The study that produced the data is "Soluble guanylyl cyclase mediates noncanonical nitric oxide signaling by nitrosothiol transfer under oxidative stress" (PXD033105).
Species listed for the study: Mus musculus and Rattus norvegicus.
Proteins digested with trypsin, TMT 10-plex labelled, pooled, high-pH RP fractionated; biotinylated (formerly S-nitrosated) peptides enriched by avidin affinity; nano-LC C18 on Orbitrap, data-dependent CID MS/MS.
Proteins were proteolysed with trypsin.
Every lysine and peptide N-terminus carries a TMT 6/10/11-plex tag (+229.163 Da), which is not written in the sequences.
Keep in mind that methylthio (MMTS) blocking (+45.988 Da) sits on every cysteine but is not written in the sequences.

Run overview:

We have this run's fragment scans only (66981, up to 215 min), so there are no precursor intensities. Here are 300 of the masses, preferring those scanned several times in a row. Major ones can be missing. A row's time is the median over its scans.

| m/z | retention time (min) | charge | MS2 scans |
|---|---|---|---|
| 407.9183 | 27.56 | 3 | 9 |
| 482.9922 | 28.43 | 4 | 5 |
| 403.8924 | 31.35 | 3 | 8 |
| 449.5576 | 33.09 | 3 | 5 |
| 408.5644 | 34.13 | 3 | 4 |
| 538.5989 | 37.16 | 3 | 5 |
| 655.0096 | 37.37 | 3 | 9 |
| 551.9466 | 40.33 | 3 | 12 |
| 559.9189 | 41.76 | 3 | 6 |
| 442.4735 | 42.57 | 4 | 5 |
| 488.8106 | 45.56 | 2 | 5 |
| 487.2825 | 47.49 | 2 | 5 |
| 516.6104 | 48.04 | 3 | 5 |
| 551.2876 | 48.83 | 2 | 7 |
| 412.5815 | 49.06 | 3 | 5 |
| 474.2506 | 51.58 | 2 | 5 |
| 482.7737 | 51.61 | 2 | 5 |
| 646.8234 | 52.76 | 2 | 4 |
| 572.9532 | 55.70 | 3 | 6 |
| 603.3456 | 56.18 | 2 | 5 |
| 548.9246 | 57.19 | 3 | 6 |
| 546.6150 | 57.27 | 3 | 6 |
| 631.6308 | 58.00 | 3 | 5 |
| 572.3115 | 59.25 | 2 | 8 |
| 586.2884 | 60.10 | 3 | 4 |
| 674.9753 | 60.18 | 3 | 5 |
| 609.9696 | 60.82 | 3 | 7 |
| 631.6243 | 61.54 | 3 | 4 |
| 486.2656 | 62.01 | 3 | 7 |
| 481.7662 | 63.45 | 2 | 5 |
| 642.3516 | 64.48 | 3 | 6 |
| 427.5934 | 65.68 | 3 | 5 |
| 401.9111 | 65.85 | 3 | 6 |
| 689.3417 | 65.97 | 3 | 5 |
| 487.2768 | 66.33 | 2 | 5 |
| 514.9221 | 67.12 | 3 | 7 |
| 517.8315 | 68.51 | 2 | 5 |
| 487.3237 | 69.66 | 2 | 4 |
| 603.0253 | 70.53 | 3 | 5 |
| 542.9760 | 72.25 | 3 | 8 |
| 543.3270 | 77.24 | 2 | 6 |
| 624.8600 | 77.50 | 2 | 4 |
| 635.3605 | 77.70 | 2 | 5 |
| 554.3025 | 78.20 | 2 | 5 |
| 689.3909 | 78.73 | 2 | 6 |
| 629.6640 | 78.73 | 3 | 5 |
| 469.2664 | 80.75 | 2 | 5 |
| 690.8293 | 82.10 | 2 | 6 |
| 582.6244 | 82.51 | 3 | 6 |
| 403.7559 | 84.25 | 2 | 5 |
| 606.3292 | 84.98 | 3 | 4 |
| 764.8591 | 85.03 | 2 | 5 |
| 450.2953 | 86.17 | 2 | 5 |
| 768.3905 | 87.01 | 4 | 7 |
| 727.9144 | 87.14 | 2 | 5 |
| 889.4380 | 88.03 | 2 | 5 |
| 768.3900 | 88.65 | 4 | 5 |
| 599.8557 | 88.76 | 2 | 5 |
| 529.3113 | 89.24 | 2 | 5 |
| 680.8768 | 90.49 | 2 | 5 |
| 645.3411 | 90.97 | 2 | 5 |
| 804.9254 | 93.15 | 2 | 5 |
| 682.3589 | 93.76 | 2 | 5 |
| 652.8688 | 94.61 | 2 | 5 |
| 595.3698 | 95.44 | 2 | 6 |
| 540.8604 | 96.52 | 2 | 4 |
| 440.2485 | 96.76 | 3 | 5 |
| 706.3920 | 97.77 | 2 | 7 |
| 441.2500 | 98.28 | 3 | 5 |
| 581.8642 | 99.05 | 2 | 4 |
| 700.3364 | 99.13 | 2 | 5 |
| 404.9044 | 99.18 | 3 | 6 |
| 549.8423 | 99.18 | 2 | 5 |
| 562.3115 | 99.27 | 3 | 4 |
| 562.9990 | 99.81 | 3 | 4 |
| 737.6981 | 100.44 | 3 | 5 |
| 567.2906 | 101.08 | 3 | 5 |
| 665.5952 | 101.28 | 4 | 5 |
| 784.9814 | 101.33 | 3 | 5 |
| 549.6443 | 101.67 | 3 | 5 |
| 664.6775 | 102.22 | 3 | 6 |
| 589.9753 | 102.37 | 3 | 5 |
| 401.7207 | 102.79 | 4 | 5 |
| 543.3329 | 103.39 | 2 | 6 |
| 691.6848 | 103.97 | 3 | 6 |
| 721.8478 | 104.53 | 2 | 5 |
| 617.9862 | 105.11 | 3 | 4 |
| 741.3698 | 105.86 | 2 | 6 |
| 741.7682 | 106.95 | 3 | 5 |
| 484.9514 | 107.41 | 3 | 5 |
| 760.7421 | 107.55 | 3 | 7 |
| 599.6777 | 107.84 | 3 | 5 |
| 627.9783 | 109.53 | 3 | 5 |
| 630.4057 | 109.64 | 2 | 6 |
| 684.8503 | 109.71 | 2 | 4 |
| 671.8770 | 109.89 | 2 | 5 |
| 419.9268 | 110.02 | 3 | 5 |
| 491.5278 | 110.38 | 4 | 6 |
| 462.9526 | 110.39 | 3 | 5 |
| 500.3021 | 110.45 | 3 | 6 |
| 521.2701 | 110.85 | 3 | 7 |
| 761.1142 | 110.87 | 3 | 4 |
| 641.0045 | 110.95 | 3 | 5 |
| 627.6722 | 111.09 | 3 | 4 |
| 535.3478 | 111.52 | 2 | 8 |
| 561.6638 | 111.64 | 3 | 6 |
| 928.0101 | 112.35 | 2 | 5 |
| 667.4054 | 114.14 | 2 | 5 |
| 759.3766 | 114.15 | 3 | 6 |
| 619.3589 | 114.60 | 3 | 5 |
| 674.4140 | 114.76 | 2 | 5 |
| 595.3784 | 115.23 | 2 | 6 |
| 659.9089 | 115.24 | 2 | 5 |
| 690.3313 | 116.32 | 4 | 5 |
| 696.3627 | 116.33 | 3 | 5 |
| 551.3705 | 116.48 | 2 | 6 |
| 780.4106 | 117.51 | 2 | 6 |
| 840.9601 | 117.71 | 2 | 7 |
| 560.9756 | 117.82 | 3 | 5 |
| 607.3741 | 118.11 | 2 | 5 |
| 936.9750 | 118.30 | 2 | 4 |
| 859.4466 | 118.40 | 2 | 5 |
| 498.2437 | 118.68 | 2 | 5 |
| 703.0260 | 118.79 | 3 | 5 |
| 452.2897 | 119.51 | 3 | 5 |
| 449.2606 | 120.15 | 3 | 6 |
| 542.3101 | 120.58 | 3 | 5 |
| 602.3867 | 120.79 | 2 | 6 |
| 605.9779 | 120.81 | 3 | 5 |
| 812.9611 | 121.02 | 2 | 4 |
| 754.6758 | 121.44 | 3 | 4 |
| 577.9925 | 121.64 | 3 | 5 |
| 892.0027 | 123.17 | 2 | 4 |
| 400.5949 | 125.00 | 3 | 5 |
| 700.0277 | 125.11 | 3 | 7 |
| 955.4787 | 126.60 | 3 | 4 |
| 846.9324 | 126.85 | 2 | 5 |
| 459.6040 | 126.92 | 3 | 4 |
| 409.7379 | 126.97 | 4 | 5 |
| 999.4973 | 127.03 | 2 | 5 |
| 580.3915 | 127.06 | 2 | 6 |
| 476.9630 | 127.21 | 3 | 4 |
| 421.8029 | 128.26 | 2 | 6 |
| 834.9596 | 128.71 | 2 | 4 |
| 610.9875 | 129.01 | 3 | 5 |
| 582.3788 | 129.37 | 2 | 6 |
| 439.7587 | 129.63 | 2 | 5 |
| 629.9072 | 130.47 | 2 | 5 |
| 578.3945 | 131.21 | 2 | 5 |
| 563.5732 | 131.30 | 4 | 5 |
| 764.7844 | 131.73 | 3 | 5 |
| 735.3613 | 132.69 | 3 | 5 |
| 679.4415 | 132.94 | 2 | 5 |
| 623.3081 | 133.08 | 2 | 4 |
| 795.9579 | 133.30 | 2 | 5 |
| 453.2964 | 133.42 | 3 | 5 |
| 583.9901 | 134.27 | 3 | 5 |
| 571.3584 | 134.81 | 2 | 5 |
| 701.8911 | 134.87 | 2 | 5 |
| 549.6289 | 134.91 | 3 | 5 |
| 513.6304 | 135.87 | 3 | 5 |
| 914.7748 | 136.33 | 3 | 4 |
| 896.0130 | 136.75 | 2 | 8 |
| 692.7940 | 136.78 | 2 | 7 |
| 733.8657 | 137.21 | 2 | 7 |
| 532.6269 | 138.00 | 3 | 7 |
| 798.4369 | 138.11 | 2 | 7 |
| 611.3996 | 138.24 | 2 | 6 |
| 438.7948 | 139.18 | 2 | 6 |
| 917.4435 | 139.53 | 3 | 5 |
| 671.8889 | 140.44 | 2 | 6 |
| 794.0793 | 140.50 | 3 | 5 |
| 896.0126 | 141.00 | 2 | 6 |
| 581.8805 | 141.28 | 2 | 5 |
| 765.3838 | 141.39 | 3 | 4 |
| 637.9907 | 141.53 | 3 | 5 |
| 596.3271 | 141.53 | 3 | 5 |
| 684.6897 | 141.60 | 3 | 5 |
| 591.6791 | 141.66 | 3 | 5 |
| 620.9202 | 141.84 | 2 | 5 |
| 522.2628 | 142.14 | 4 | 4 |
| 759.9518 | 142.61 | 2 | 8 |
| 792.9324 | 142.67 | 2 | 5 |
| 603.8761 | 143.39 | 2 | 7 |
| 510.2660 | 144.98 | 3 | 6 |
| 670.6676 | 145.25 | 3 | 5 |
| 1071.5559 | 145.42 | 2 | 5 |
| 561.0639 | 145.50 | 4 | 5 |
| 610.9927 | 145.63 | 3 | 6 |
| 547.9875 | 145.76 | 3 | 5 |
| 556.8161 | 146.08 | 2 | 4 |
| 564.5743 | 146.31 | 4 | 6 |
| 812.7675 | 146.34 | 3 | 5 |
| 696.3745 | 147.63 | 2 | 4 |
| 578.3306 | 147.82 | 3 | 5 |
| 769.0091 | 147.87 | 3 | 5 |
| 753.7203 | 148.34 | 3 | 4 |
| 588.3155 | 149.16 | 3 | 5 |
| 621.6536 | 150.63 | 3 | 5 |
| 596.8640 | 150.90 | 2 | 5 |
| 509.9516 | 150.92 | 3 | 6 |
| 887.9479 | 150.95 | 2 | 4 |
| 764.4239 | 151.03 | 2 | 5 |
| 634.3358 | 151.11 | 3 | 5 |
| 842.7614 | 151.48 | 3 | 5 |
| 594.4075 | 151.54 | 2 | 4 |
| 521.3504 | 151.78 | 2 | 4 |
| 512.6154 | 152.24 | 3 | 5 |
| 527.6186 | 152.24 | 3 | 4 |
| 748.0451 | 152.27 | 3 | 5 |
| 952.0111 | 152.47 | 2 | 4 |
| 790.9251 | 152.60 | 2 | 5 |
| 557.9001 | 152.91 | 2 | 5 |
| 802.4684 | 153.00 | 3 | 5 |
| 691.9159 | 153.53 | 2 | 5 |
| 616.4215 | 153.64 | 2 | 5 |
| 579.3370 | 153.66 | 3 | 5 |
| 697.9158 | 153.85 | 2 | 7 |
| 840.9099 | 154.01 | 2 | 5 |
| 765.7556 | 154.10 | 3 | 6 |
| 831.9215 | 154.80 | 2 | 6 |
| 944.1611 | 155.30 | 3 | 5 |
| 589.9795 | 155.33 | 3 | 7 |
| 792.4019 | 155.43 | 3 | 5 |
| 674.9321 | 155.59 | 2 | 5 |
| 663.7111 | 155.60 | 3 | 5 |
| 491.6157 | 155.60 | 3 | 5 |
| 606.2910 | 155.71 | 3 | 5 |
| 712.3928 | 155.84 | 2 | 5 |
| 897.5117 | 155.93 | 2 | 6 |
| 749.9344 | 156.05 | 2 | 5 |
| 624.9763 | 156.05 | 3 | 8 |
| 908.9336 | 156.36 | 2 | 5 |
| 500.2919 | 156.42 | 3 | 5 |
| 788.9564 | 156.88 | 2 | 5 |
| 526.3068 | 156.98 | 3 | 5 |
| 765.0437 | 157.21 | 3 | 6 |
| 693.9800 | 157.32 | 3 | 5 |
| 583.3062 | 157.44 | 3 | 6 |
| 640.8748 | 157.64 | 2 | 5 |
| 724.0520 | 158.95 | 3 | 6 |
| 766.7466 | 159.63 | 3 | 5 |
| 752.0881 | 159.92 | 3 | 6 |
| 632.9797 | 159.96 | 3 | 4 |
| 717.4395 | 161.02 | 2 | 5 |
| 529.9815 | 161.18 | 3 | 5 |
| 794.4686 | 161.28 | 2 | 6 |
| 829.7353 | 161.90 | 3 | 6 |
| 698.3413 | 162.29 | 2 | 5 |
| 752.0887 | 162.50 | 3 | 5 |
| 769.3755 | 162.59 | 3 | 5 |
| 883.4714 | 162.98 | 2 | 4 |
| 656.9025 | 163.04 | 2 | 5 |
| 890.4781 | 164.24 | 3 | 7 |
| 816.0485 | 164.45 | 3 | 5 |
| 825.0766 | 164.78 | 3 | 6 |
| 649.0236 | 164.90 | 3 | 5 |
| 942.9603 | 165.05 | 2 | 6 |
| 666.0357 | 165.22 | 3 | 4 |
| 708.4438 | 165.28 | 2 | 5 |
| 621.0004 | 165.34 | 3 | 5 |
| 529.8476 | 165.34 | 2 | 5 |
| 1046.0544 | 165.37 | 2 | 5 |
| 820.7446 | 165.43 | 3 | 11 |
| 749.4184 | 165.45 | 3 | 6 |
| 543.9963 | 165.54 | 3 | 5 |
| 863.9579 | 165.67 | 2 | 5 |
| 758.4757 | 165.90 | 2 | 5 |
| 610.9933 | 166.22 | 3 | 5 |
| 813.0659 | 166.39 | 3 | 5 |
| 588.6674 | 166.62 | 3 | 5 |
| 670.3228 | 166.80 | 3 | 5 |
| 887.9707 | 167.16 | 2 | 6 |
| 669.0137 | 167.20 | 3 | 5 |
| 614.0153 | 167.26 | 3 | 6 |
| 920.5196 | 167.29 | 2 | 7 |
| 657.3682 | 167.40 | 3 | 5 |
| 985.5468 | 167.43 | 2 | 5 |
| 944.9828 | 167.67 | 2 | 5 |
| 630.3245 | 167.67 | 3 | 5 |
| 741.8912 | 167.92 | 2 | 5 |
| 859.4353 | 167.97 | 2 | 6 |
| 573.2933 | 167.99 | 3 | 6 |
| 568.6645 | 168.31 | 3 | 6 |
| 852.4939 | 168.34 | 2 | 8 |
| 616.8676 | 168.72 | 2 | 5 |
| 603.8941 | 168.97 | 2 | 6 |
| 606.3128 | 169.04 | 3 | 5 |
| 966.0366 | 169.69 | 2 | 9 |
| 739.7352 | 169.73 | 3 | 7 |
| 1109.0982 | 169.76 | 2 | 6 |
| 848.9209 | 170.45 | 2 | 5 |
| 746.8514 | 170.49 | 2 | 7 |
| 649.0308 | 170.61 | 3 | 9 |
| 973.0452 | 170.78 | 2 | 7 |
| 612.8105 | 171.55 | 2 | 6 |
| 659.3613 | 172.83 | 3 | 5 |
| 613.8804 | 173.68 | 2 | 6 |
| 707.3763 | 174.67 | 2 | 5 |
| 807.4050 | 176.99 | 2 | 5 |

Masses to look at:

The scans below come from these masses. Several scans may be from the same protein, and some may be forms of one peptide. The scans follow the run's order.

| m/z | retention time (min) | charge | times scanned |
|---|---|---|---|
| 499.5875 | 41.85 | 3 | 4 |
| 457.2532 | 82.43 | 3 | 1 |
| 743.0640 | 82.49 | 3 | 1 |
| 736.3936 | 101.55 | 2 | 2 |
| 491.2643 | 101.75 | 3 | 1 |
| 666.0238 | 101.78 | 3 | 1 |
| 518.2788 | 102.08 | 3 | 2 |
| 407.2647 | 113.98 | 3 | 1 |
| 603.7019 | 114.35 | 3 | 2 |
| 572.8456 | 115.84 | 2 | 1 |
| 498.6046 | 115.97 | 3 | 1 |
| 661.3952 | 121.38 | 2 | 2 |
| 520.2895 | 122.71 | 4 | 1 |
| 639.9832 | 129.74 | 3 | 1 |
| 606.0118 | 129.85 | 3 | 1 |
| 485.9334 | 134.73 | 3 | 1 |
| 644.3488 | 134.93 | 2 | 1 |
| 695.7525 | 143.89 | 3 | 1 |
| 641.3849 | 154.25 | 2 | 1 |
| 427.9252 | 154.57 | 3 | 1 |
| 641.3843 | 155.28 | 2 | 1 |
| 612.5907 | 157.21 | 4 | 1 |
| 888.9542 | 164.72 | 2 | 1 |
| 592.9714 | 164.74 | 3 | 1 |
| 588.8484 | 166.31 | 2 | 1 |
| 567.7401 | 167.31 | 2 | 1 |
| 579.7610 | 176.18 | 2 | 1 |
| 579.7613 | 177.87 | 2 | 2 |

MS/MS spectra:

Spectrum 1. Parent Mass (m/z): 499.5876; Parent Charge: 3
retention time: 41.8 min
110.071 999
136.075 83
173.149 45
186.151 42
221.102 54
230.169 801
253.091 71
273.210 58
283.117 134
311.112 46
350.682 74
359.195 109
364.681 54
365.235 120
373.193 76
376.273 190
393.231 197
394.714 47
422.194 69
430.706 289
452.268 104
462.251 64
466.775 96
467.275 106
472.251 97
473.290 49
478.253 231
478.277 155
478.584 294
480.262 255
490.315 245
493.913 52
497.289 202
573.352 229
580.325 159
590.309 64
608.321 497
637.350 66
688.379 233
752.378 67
Matches:
1. YSQHDM(ox)NK (99%)
Annotated peaks:
376.27	y1
490.32	y2
637.35	y3
752.38	y4
393.23	b1
480.26	b2
608.32	b3
373.19	b4 2+
430.71	b5 2+
473.29	y2-NH3
573.35	y3-CH4SO
688.38	y4-CH4SO
462.25	b2-H2O
590.31	b3-H2O
364.68	b4-NH3 2+
422.19	b5-NH3 2+
365.24	a1
452.27	a2
580.33	a3
478.25	prec-CH4SO 3+
493.91	prec-NH3 3+
253.09	int(HD)
110.07	imm. H
136.08	imm. Y
230.17	whole tag
478.58	prec-CH4SO 3+ M+1

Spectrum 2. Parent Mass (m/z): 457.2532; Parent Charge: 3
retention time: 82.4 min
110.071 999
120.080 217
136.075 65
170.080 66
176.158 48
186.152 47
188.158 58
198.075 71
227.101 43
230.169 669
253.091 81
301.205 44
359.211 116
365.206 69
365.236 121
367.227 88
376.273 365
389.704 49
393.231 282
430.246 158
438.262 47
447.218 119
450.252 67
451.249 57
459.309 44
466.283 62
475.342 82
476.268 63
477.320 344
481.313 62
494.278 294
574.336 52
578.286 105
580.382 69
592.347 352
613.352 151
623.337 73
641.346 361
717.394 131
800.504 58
Matches:
1. YTFHDTK (99%)
Annotated peaks:
376.27	y1
477.32	y2
592.35	y3
365.21	y4 2+
393.23	b1
494.28	b2
641.35	b3
389.70	b4 2+
447.22	b5 2+
459.31	y2-H2O
574.34	y3-H2O
476.27	b2-H2O
623.34	b3-H2O
365.24	a1
466.28	a2
613.35	a3
451.25	prec-H2O 3+
253.09	int(HD)
110.07	imm. H
120.08	imm. F
136.08	imm. Y
230.17	whole tag

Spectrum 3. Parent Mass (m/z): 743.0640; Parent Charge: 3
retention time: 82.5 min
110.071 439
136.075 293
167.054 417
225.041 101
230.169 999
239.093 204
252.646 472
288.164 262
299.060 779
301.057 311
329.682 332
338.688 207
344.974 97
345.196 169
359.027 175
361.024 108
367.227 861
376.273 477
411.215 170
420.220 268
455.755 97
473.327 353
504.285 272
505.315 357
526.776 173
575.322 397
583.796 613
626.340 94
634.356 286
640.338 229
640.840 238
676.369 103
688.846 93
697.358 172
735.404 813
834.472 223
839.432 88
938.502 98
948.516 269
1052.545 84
Matches:
1. HHATYVNNLNVTEEK (99%)
Annotated peaks:
376.27	y1
505.32	y2
634.36	y3
735.40	y4
834.47	y5
948.52	y6
367.23	b1
504.29	b2
252.65	b2 2+
575.32	b3
288.16	b3 2+
676.37	b4
338.69	b4 2+
839.43	b5
420.22	b5 2+
938.50	b6
1052.55	b7
526.78	b7 2+
583.80	b8 2+
640.34	b9 2+
697.36	b10 2+
329.68	b4-H2O 2+
411.22	b5-H2O 2+
688.85	b10-NH3 2+
110.07	imm. H
136.08	imm. Y
230.17	whole tag
640.84	b9 2+ M+1

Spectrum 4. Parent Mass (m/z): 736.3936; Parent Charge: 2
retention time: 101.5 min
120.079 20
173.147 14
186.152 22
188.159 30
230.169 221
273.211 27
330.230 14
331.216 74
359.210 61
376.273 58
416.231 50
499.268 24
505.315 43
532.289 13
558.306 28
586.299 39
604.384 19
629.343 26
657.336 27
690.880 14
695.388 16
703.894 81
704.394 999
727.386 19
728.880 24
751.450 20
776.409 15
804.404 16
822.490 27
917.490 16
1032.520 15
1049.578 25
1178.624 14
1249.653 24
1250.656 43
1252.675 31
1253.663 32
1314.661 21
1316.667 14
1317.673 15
Matches:
1. EGM(ox)SAFVEK (99%)
Annotated peaks:
376.27	y1
505.32	y2
604.38	y3
751.45	y4
822.49	y5
359.21	b1
416.23	b2
1049.58	y8-CH4SO
499.27	b3-CH4SO
586.30	b4-CH4SO
657.34	b5-CH4SO
804.40	b6-CH4SO
1032.52	b8-CH4SO
331.22	a1
704.39	prec-CH4SO 2+
727.39	prec-H2O 2+
120.08	imm. F
230.17	whole tag

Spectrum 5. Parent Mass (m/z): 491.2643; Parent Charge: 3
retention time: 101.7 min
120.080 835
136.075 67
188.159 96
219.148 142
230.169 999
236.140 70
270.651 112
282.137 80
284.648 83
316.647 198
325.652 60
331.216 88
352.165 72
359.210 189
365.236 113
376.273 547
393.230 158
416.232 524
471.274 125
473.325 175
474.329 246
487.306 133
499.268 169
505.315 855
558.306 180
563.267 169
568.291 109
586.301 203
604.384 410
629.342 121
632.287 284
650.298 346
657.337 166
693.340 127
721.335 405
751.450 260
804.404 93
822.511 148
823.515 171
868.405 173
The same neutral mass as scan 4, at another charge and at about the same time. The peaks in common include that scan's b1, b2, y1, y2, y3 and y4.
Matches:
1. EGM(ox)SAFVEK (99%)
Annotated peaks:
376.27	y1
505.32	y2
604.38	y3
751.45	y4
359.21	b1
416.23	b2
563.27	b3
650.30	b4
721.34	b5
868.41	b6
487.31	y2-H2O
499.27	b3-CH4SO
586.30	b4-CH4SO
632.29	b4-H2O
657.34	b5-CH4SO
804.40	b6-CH4SO
331.22	a1
693.34	a5
120.08	imm. F
230.17	whole tag

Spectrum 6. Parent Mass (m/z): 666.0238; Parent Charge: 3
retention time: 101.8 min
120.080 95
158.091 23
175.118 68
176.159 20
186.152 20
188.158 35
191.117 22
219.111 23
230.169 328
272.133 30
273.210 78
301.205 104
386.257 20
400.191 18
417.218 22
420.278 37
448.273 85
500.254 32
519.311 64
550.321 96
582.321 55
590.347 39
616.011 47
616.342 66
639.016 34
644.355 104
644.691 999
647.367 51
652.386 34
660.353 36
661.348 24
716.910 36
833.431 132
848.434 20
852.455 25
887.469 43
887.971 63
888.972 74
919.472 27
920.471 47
Matches:
1. AFAAGADIKEM(ox)QNR (99%)
Annotated peaks:
175.12	y1
417.22	y3
582.32	y7 2+
848.43	y13 2+
301.21	b1
448.27	b2
519.31	b3
590.35	b4
647.37	b5
833.43	b7
652.39	b9 2+
716.91	b10 2+
158.09	y1-NH3
272.13	y2-NH3
400.19	y3-NH3
500.25	y4-CH4SO
550.32	y7-CH4SO 2+
273.21	a1
420.28	a2
644.69	prec-CH4SO 3+
660.35	prec-NH3 3+
120.08	imm. F
230.17	whole tag

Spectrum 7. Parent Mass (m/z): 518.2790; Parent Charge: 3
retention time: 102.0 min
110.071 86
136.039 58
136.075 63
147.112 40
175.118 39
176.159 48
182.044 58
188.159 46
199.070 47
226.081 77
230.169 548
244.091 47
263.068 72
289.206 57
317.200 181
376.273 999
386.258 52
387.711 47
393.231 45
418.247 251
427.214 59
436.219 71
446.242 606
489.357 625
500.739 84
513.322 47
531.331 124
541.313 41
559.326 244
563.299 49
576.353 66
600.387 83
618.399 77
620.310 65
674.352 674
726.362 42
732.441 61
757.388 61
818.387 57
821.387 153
Matches:
1. SEIDM(ox)NEIK (99%)
Annotated peaks:
376.27	y1
489.36	y2
618.40	y3
732.44	y4
317.20	b1
446.24	b2
559.33	b3
674.35	b4
821.39	b5
600.39	y3-H2O
541.31	b3-H2O
757.39	b5-CH4SO
289.21	a1
418.25	a2
531.33	a3
226.08	int(NE-H2O)
244.09	int(NE)
263.07	int(DM(ox))
230.17	whole tag

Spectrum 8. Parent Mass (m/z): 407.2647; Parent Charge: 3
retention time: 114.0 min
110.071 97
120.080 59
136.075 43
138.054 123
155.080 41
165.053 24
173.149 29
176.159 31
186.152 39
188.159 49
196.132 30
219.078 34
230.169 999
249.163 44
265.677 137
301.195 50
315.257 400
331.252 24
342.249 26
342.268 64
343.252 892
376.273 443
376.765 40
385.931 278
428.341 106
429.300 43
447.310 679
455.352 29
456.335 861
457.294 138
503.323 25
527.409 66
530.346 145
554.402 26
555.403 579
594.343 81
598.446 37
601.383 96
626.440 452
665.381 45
Matches:
1. IIVAM(ox)AK (99%)
Annotated peaks:
376.27	y1
447.31	y2
594.34	y3
665.38	y4
343.25	b1
456.34	b2
555.40	b3
626.44	b4
429.30	y2-H2O
530.35	y3-CH4SO
601.38	y4-CH4SO
315.26	a1
428.34	a2
527.41	a3
598.45	a4
385.93	prec-CH4SO 3+
219.08	int(AM(ox))
230.17	whole tag

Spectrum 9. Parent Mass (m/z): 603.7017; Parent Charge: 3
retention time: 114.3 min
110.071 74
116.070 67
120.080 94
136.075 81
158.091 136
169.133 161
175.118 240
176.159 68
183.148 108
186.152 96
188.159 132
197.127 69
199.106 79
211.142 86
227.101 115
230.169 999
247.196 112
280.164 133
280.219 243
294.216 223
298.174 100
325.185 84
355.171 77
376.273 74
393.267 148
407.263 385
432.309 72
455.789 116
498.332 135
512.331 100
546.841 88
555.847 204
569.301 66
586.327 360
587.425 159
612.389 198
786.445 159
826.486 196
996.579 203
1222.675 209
Matches:
1. KPEPLSIPVQSR (99%)
Annotated peaks:
175.12	y1
586.33	y5
786.45	y7
996.58	y9
1222.68	y11
587.43	b1
294.22	b1 2+
407.26	b3 2+
455.79	b4 2+
512.33	b5 2+
555.85	b6 2+
612.39	b7 2+
158.09	y1-NH3
569.30	y5-NH3
546.84	b6-H2O 2+
169.13	int(PV-CO)
183.15	int(PL-CO)
197.13	int(PV)
199.11	int(PE-CO)
211.14	int(PL)
227.10	int(PE)
280.16	int(PLS-H2O)
298.17	int(PLS)
325.19	int(PVQ)
230.17	whole tag

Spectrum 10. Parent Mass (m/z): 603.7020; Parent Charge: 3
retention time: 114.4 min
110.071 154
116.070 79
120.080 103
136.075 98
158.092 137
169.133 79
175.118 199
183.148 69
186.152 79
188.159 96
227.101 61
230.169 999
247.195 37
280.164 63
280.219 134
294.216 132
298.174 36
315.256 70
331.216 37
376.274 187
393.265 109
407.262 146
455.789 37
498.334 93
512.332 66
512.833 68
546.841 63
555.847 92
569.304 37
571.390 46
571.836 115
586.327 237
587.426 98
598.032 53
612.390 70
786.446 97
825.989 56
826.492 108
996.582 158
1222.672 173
Same precursor as scan 9 and at about the same time. The peaks in common include scan 9's b5 2+, b6 2+, b7 2+, y1, y5, y7, y9 and y11.
Matches:
1. KPEPLSIPVQSR (99%)
Annotated peaks:
175.12	y1
586.33	y5
786.45	y7
996.58	y9
1222.67	y11
587.43	b1
294.22	b1 2+
407.26	b3 2+
455.79	b4 2+
512.33	b5 2+
555.85	b6 2+
612.39	b7 2+
158.09	y1-NH3
569.30	y5-NH3
546.84	b6-H2O 2+
598.03	prec-NH3 3+
280.16	int(PLS-H2O)
298.17	int(PLS)
230.17	whole tag
512.83	b5 2+ M+1

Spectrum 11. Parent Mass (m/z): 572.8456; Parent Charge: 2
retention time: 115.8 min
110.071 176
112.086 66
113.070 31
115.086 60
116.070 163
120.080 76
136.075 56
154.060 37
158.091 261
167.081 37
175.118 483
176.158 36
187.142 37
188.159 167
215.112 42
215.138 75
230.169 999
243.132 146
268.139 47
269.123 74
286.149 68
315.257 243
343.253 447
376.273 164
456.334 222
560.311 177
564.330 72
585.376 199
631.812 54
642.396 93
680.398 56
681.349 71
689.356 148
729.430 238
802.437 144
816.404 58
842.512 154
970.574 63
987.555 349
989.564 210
Matches:
1. LLEGSLQR (99%)
Annotated peaks:
175.12	y1
560.31	y5
689.36	y6
802.44	y7
343.25	b1
456.33	b2
585.38	b3
642.40	b4
729.43	b5
842.51	b6
970.57	b7
158.09	y1-NH3
286.15	y2-NH3
315.26	a1
564.33	prec-NH3 2+
215.14	int(LE-CO)
243.13	int(LE)
112.09	imm. R-NH3
230.17	whole tag

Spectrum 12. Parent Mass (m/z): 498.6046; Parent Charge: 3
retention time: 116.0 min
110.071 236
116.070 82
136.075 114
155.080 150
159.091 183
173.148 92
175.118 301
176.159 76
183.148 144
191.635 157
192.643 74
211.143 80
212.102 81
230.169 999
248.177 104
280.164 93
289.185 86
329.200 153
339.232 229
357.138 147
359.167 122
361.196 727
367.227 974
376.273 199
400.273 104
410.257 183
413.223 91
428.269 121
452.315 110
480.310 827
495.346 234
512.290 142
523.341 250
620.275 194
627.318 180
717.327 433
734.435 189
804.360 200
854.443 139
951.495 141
Matches:
1. HIPLSPGSDWR (99%)
Annotated peaks:
175.12	y1
361.20	y2
620.28	y5
717.33	y6
359.17	y6 2+
804.36	y7
367.23	b1
480.31	b2
289.19	b3 2+
339.23	a1
452.32	a2
155.08	int(PG)
183.15	int(IP-CO)
211.14	int(IP)
357.14	int(PGSD)
110.07	imm. H
159.09	imm. W
230.17	whole tag

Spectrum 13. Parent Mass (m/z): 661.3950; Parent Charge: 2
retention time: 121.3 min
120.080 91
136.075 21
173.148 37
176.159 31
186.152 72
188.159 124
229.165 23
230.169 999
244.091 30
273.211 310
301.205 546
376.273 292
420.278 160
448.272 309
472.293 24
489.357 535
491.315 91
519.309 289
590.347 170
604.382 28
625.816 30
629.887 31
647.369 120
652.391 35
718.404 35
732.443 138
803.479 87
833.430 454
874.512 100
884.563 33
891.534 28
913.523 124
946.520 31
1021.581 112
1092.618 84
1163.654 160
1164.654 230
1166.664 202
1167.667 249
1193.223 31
Against scan 6, the neutral mass is about 674.27 Da lighter. Shared peaks include scan 6's b1, b2, b3, b4, b5 and b7.
Matches:
1. AFAAGADIK (99%)
Annotated peaks:
376.27	y1
489.36	y2
604.38	y3
732.44	y5
803.48	y6
874.51	y7
1021.58	y8
301.21	b1
448.27	b2
519.31	b3
590.35	b4
647.37	b5
718.40	b6
833.43	b7
946.52	b8
273.21	a1
420.28	a2
491.32	a3
652.39	prec-H2O 2+
244.09	int(GAD)
120.08	imm. F
230.17	whole tag

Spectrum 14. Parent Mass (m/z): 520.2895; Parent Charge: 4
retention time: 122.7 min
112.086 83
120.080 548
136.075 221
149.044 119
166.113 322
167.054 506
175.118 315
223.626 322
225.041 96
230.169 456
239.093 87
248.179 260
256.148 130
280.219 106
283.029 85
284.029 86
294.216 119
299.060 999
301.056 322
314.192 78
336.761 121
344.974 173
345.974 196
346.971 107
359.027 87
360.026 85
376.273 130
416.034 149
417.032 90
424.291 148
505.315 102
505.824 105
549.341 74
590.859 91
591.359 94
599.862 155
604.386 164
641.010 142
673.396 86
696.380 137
Matches:
1. KLFYSTFATDDRR (99%)
Annotated peaks:
175.12	y1
166.11	y2 2+
223.63	y3 2+
294.22	b1 2+
424.29	b3 2+
505.82	b4 2+
549.34	b5 2+
599.86	b6 2+
673.40	b7 2+
314.19	y2-NH3
590.86	b6-H2O 2+
112.09	imm. R-NH3
120.08	imm. F
136.08	imm. Y
230.17	whole tag
591.36	b6-H2O 2+ M+1

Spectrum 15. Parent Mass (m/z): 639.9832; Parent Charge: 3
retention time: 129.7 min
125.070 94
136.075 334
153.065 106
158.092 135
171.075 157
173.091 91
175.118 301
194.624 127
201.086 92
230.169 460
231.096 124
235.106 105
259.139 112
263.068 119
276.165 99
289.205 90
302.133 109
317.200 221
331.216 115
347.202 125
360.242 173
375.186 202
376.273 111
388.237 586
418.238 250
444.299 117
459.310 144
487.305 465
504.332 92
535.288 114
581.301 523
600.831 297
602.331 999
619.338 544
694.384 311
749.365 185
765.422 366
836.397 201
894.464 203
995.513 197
Matches:
1. SAVDM(ox)SSTEALYAATR (99%)
Annotated peaks:
175.12	y1
276.17	y2
347.20	y3
418.24	y4
581.30	y5
694.38	y6
765.42	y7
894.46	y8
995.51	y9
317.20	b1
388.24	b2
487.31	b3
602.33	b4
749.37	b5
836.40	b6
158.09	y1-NH3
259.14	y2-NH3
289.21	a1
360.24	a2
459.31	a3
173.09	int(AT)
201.09	int(EA)
231.10	int(TE)
235.11	int(YA)
263.07	int(DM(ox))
302.13	int(TEA)
136.08	imm. Y
230.17	whole tag

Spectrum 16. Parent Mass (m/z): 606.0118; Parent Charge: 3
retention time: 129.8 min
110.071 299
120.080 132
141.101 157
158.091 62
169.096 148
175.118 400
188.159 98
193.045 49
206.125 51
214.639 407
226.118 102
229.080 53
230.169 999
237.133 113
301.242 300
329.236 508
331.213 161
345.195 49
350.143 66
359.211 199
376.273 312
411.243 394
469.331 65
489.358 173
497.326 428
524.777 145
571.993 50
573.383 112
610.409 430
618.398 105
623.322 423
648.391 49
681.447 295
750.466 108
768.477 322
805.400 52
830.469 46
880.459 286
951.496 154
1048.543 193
Matches:
1. VPALASPAGSLPDHVR (99%)
Annotated peaks:
175.12	y1
411.24	y3
206.13	y3 2+
623.32	y5
880.46	y8
951.50	y9
1048.54	y10
524.78	y10 2+
329.24	b1
497.33	b3
610.41	b4
681.45	b5
768.48	b6
158.09	y1-NH3
750.47	b6-H2O
301.24	a1
469.33	a3
141.10	int(PA-CO)
169.10	int(PA)
226.12	int(PAG)
237.13	int(HV)
350.14	int(PDH)
110.07	imm. H
230.17	whole tag

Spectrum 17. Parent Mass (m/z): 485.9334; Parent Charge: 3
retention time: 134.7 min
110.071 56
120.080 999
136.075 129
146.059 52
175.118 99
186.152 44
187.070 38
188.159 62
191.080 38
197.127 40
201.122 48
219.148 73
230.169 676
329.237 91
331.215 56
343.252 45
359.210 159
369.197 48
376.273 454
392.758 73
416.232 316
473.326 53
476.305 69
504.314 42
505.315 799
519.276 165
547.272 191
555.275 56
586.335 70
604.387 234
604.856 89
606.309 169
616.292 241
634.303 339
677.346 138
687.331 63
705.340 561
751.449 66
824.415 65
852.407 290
Against scan 5, the neutral mass is about 15.99 Da lighter. Shared peaks include scan 5's b1, b2, y1, y2, y3 and y4. Moved by the same mass: scan 5's b3 to 547.27, b4 to 634.30, b5 to 705.34, b6 to 852.41.
Matches:
1. EGMSAFVEK (99%)
Annotated peaks:
376.27	y1
505.32	y2
604.39	y3
751.45	y4
359.21	b1
416.23	b2
547.27	b3
634.30	b4
705.34	b5
852.41	b6
616.29	b4-H2O
687.33	b5-H2O
331.22	a1
519.28	a3
606.31	a4
677.35	a5
824.42	a6
120.08	imm. F
230.17	whole tag

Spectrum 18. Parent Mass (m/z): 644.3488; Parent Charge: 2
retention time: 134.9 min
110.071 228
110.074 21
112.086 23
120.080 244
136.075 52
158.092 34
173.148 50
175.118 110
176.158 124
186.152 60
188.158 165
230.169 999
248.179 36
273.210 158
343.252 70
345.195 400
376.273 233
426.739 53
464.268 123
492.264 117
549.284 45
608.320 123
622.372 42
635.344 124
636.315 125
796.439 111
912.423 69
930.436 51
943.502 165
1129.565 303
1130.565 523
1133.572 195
Matches:
1. DFGSFEK (99%)
Annotated peaks:
376.27	y1
796.44	y5
943.50	y6
345.20	b1
492.26	b2
549.28	b3
636.32	b4
912.42	b6
464.27	a2
608.32	a4
635.34	prec-H2O 2+
120.08	imm. F
230.17	whole tag

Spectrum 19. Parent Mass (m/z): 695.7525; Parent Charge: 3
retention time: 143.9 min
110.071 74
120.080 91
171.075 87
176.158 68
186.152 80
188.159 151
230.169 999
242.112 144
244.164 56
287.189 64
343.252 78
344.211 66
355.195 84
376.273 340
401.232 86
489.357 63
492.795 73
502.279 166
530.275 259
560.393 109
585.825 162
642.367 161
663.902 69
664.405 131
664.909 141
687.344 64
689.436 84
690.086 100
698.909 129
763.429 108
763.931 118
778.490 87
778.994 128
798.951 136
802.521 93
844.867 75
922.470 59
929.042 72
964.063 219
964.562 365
Matches:
1. GGGEPKGELLEAIK (99%)
Annotated peaks:
376.27	y1
489.36	y2
560.39	y3
689.44	y4
802.52	y5
778.49	y10 2+
287.19	b1
344.21	b2
401.23	b3
530.28	b4
492.80	b6 2+
585.83	b8 2+
642.37	b9 2+
698.91	b10 2+
763.43	b11 2+
798.95	b12 2+
502.28	a4
230.17	whole tag
763.93	b11 2+ M+1
778.99	y10 2+ M+1

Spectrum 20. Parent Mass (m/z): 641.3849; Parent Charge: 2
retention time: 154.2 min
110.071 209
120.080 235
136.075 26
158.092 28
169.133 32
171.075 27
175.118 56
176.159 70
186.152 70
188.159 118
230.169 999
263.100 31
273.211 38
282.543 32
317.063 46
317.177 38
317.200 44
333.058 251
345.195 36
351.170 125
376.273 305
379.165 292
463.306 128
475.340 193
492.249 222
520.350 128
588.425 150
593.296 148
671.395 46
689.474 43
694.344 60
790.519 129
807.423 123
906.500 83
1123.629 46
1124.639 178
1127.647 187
Matches:
1. CLTTIVK (99%)
Annotated peaks:
376.27	y1
475.34	y2
588.43	y3
689.47	y4
790.52	y5
379.17	b1
492.25	b2
593.30	b3
694.34	b4
807.42	b5
906.50	b6
351.17	a1
230.17	whole tag

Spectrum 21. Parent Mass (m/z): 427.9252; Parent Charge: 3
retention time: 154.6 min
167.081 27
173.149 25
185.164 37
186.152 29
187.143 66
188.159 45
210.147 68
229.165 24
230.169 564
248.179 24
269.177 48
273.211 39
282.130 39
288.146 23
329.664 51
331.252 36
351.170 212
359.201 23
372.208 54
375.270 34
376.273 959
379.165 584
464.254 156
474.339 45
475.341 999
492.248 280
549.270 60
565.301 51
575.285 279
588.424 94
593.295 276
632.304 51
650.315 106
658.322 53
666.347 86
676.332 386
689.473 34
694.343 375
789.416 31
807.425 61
The same neutral mass as scan 20, in a different charge state and at about the same time. The peaks in common include that scan's b2, b3, b4, b5, y1, y2, y3 and y4.
Matches:
1. CLTTIVK (99%)
Annotated peaks:
376.27	y1
475.34	y2
588.42	y3
689.47	y4
379.17	b1
492.25	b2
593.30	b3
694.34	b4
807.43	b5
575.29	b3-H2O
676.33	b4-H2O
789.42	b5-H2O
351.17	a1
464.25	a2
565.30	a3
666.35	a4
230.17	whole tag

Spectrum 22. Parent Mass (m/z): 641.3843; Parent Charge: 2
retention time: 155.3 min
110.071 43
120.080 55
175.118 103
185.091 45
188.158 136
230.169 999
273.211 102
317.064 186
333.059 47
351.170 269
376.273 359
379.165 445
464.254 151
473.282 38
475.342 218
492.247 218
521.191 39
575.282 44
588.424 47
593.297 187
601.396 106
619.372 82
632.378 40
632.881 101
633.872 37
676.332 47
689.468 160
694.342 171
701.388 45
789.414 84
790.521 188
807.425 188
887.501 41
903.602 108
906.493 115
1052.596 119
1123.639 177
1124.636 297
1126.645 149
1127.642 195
Same neutral mass as scan 21, in a different charge state. Shared peaks include scan 21's b2, b3, b4, b5, y1, y2, y3 and y4.
Matches:
1. CLTTIVK (99%)
Annotated peaks:
376.27	y1
475.34	y2
588.42	y3
689.47	y4
790.52	y5
903.60	y6
379.17	b1
492.25	b2
593.30	b3
694.34	b4
807.43	b5
906.49	b6
575.28	b3-H2O
676.33	b4-H2O
789.41	b5-H2O
351.17	a1
464.25	a2
632.38	prec-H2O 2+
230.17	whole tag

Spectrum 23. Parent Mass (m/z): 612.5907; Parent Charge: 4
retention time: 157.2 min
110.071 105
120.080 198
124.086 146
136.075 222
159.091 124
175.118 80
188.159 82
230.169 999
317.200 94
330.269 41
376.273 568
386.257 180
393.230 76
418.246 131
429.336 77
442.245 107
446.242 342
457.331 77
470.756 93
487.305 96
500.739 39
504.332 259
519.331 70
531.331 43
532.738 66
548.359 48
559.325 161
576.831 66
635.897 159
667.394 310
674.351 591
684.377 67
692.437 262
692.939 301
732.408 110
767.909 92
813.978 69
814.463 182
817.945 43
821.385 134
Relative to scan 7, the neutral mass is about 894.52 Da heavier. Shared peaks include that scan's b1, b2, b3, b4, b5 and y1.
Matches:
1. SEIDM(ox)NEIKVFYQK (99%)
Annotated peaks:
376.27	y1
504.33	y2
667.39	y3
814.46	y4
635.90	y6 2+
692.44	y7 2+
813.98	y9 2+
317.20	b1
446.24	b2
559.33	b3
674.35	b4
821.39	b5
767.91	b9 2+
487.31	y2-NH3
418.25	a2
531.33	a3
429.34	int(KV-CO)
457.33	int(KV)
120.08	imm. F
136.08	imm. Y
230.17	whole tag
692.94	y7 2+ M+1

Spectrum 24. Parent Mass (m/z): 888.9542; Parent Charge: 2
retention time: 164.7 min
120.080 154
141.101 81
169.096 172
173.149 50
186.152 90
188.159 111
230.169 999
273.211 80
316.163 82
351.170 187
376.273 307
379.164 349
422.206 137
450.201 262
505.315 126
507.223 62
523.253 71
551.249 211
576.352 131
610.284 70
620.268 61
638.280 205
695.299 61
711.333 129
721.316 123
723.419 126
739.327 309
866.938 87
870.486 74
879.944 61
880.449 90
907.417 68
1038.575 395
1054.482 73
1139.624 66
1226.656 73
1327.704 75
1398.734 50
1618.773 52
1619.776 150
Matches:
1. CATSTPAFFAEK (99%)
Annotated peaks:
376.27	y1
505.32	y2
576.35	y3
723.42	y4
870.49	y5
1038.58	y7
1139.62	y8
1226.66	y9
1327.70	y10
1398.73	y11
379.16	b1
450.20	b2
551.25	b3
638.28	b4
739.33	b5
907.42	b7
1054.48	b8
620.27	b4-H2O
721.32	b5-H2O
351.17	a1
422.21	a2
523.25	a3
610.28	a4
711.33	a5
879.94	prec-H2O 2+
141.10	int(PA-CO)
169.10	int(PA)
316.16	int(PAF)
120.08	imm. F
230.17	whole tag
880.45	prec-H2O 2+ M+1

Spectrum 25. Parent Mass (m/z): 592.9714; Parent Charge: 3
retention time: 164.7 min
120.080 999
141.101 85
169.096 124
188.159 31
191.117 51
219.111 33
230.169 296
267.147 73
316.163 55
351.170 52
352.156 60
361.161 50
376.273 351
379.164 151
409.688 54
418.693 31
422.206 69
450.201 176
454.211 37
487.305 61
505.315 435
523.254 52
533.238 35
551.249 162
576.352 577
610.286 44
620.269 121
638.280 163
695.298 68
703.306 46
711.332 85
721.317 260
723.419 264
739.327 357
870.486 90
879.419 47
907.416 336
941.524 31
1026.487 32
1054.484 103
Same neutral mass as scan 24, at another charge and at about the same time. Shared peaks include scan 24's b5, b7, b8, y1, y2, y3, y4 and y5.
Matches:
1. CATSTPAFFAEK (99%)
Annotated peaks:
376.27	y1
505.32	y2
576.35	y3
723.42	y4
870.49	y5
941.52	y6
379.16	b1
450.20	b2
551.25	b3
638.28	b4
739.33	b5
907.42	b7
1054.48	b8
487.31	y2-H2O
533.24	b3-H2O
620.27	b4-H2O
721.32	b5-H2O
351.17	a1
422.21	a2
523.25	a3
610.29	a4
711.33	a5
879.42	a7
1026.49	a8
141.10	int(PA-CO)
169.10	int(PA)
191.12	int(AF-CO)
219.11	int(AF)
316.16	int(PAF)
120.08	imm. F
230.17	whole tag

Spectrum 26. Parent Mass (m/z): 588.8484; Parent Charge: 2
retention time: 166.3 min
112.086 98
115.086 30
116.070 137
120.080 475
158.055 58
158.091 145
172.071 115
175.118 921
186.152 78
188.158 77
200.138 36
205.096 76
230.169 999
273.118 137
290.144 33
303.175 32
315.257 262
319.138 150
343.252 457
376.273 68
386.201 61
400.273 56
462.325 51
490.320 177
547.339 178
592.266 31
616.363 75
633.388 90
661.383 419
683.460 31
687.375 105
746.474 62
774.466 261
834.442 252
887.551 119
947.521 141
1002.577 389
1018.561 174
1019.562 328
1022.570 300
Matches:
1. LFGNILDR (99%)
Annotated peaks:
175.12	y1
290.14	y2
687.38	y6
834.44	y7
343.25	b1
490.32	b2
547.34	b3
661.38	b4
774.47	b5
887.55	b6
1002.58	b7
158.09	y1-NH3
273.12	y2-NH3
386.20	y3-NH3
315.26	a1
462.33	a2
633.39	a4
746.47	a5
172.07	int(GN)
205.10	int(FG)
319.14	int(FGN)
112.09	imm. R-NH3
120.08	imm. F
230.17	whole tag

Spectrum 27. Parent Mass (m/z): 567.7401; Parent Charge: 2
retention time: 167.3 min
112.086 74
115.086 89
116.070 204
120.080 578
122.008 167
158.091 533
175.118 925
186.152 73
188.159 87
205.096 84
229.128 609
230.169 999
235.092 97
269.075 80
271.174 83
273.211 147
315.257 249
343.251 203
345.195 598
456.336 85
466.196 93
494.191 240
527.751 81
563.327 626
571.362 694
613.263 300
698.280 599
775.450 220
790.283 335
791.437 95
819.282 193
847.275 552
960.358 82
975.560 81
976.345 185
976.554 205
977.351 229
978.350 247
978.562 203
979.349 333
Matches:
1. DCFGCLR (95%)
Annotated peaks:
175.12	y1
790.28	y6
345.20	b1
494.19	b2
698.28	b4
847.28	b5
960.36	b6
158.09	y1-NH3
271.17	y2-NH3
466.20	a2
613.26	a3
819.28	a5
205.10	int(FG)
112.09	imm. R-NH3
120.08	imm. F
230.17	whole tag
Another precursor seems to contribute: ILDFGLAR, charge 2, m/z 567.34; its peaks: b2 456.34, y5 563.33, b3 571.36, b5 775.45, y7 791.44

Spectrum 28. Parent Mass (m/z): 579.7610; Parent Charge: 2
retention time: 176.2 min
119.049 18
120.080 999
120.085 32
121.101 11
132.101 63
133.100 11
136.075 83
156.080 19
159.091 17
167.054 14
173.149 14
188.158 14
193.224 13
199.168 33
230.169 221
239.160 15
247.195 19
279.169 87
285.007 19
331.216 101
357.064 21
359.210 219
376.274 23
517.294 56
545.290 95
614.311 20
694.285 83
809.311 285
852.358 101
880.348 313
Matches:
1. EWCDAFL (99%)
Annotated peaks:
132.10	y1
279.17	y2
359.21	b1
545.29	b2
694.29	b3
809.31	b4
880.35	b5
331.22	a1
517.29	a2
852.36	a5
120.08	imm. F
159.09	imm. W
230.17	whole tag

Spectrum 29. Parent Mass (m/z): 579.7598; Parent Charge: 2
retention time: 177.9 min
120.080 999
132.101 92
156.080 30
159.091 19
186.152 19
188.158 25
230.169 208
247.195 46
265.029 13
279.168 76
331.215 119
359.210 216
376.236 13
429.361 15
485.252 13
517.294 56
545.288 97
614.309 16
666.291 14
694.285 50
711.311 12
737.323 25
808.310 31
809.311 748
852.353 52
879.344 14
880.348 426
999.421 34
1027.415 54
The same precursor as scan 28, but 2 min later. The peaks in common include that scan's b1, b2, b3, b4, b5, y1 and y2.
Matches:
1. EWCDAFL (99%)
Annotated peaks:
132.10	y1
279.17	y2
359.21	b1
545.29	b2
694.29	b3
809.31	b4
880.35	b5
1027.42	b6
331.22	a1
517.29	a2
666.29	a3
852.35	a5
999.42	a6
265.03	int(CD)
120.08	imm. F
159.09	imm. W
230.17	whole tag

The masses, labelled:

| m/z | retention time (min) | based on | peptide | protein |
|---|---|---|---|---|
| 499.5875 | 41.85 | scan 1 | YSQHDM(ox)NK | Anxa1 |
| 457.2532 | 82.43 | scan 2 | YTFHDTK | Dnmt1 |
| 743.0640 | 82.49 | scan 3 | HHATYVNNLNVTEEK | Sod2 |
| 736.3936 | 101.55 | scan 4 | EGM(ox)SAFVEK | Echs1 |
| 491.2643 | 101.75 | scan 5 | EGM(ox)SAFVEK | Echs1 |
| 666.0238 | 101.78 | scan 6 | AFAAGADIKEM(ox)QNR | Echs1 |
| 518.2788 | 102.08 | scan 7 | SEIDM(ox)NEIK | Anxa1 |
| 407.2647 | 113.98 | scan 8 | IIVAM(ox)AK | Echs1 |
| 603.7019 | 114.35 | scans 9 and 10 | KPEPLSIPVQSR | Dnmt1 |
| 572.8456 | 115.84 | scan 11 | LLEGSLQR | Dnajc16 |
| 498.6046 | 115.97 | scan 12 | HIPLSPGSDWR | Dnmt1 |
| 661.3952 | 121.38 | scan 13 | AFAAGADIK | Echs1 |
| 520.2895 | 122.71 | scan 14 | KLFYSTFATDDRR | Echs1 |
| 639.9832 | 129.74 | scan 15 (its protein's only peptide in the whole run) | SAVDM(ox)SSTEALYAATR | Qrsl1 (rests on one peptide) |
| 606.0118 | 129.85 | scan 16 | VPALASPAGSLPDHVR | Dnmt1 |
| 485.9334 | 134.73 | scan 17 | EGMSAFVEK | Echs1 |
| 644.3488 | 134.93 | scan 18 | DFGSFEK | Sod2 |
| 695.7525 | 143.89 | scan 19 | GGGEPKGELLEAIK | Sod2 |
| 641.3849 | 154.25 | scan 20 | CLTTIVK | Anxa1 |
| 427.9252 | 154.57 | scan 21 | CLTTIVK | Anxa1 |
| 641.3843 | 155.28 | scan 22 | CLTTIVK | Anxa1 |
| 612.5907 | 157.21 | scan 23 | SEIDM(ox)NEIKVFYQK | Anxa1 |
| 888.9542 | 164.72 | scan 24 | CATSTPAFFAEK | Anxa1 |
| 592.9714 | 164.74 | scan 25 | CATSTPAFFAEK | Anxa1 |
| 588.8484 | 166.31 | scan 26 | LFGNILDR | Dnmt1 |
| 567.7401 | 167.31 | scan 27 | DCFGCLR | Banf1 |
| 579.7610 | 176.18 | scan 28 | EWCDAFL | Banf1 |
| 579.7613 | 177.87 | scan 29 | EWCDAFL | Banf1 |

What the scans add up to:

- Scans 1, 7, 20, 21, 22, 23, 24 and 25: 5 peptides of Annexin A1 (Anxa1, P07150, Rattus norvegicus). These scans cover residues 243-250, 263-281 and 304-317 of its 346 residues.
- Scans 2, 9, 10, 12, 16 and 26: 5 peptides of DNA (cytosine-5)-methyltransferase 1 (Dnmt1, Q9Z330, Rattus norvegicus). These scans cover residues 10-25, 327-338, 1432-1442, 1462-1468 and 1569-1576 of its 1622 residues.
- Scans 3, 18 and 19: 3 peptides of Superoxide dismutase [Mn], mitochondrial (Sod2, P07895, Rattus norvegicus). These scans cover residues 54-68, 109-122 and 124-130 of its 222 residues.
- Scans 4, 5, 6, 8, 13, 14 and 17: 5 peptides of Enoyl-CoA hydratase, mitochondrial (Echs1, P14604, Rattus norvegicus). These scans cover residues 93-106, 235-241 and 261-282 of its 290 residues.
- Scans 27, 28 and 29: 2 peptides of Barrier-to-autointegration factor (Banf1, Q9R1T1, Rattus norvegicus). These scans cover residues 76-89 of its 89 residues.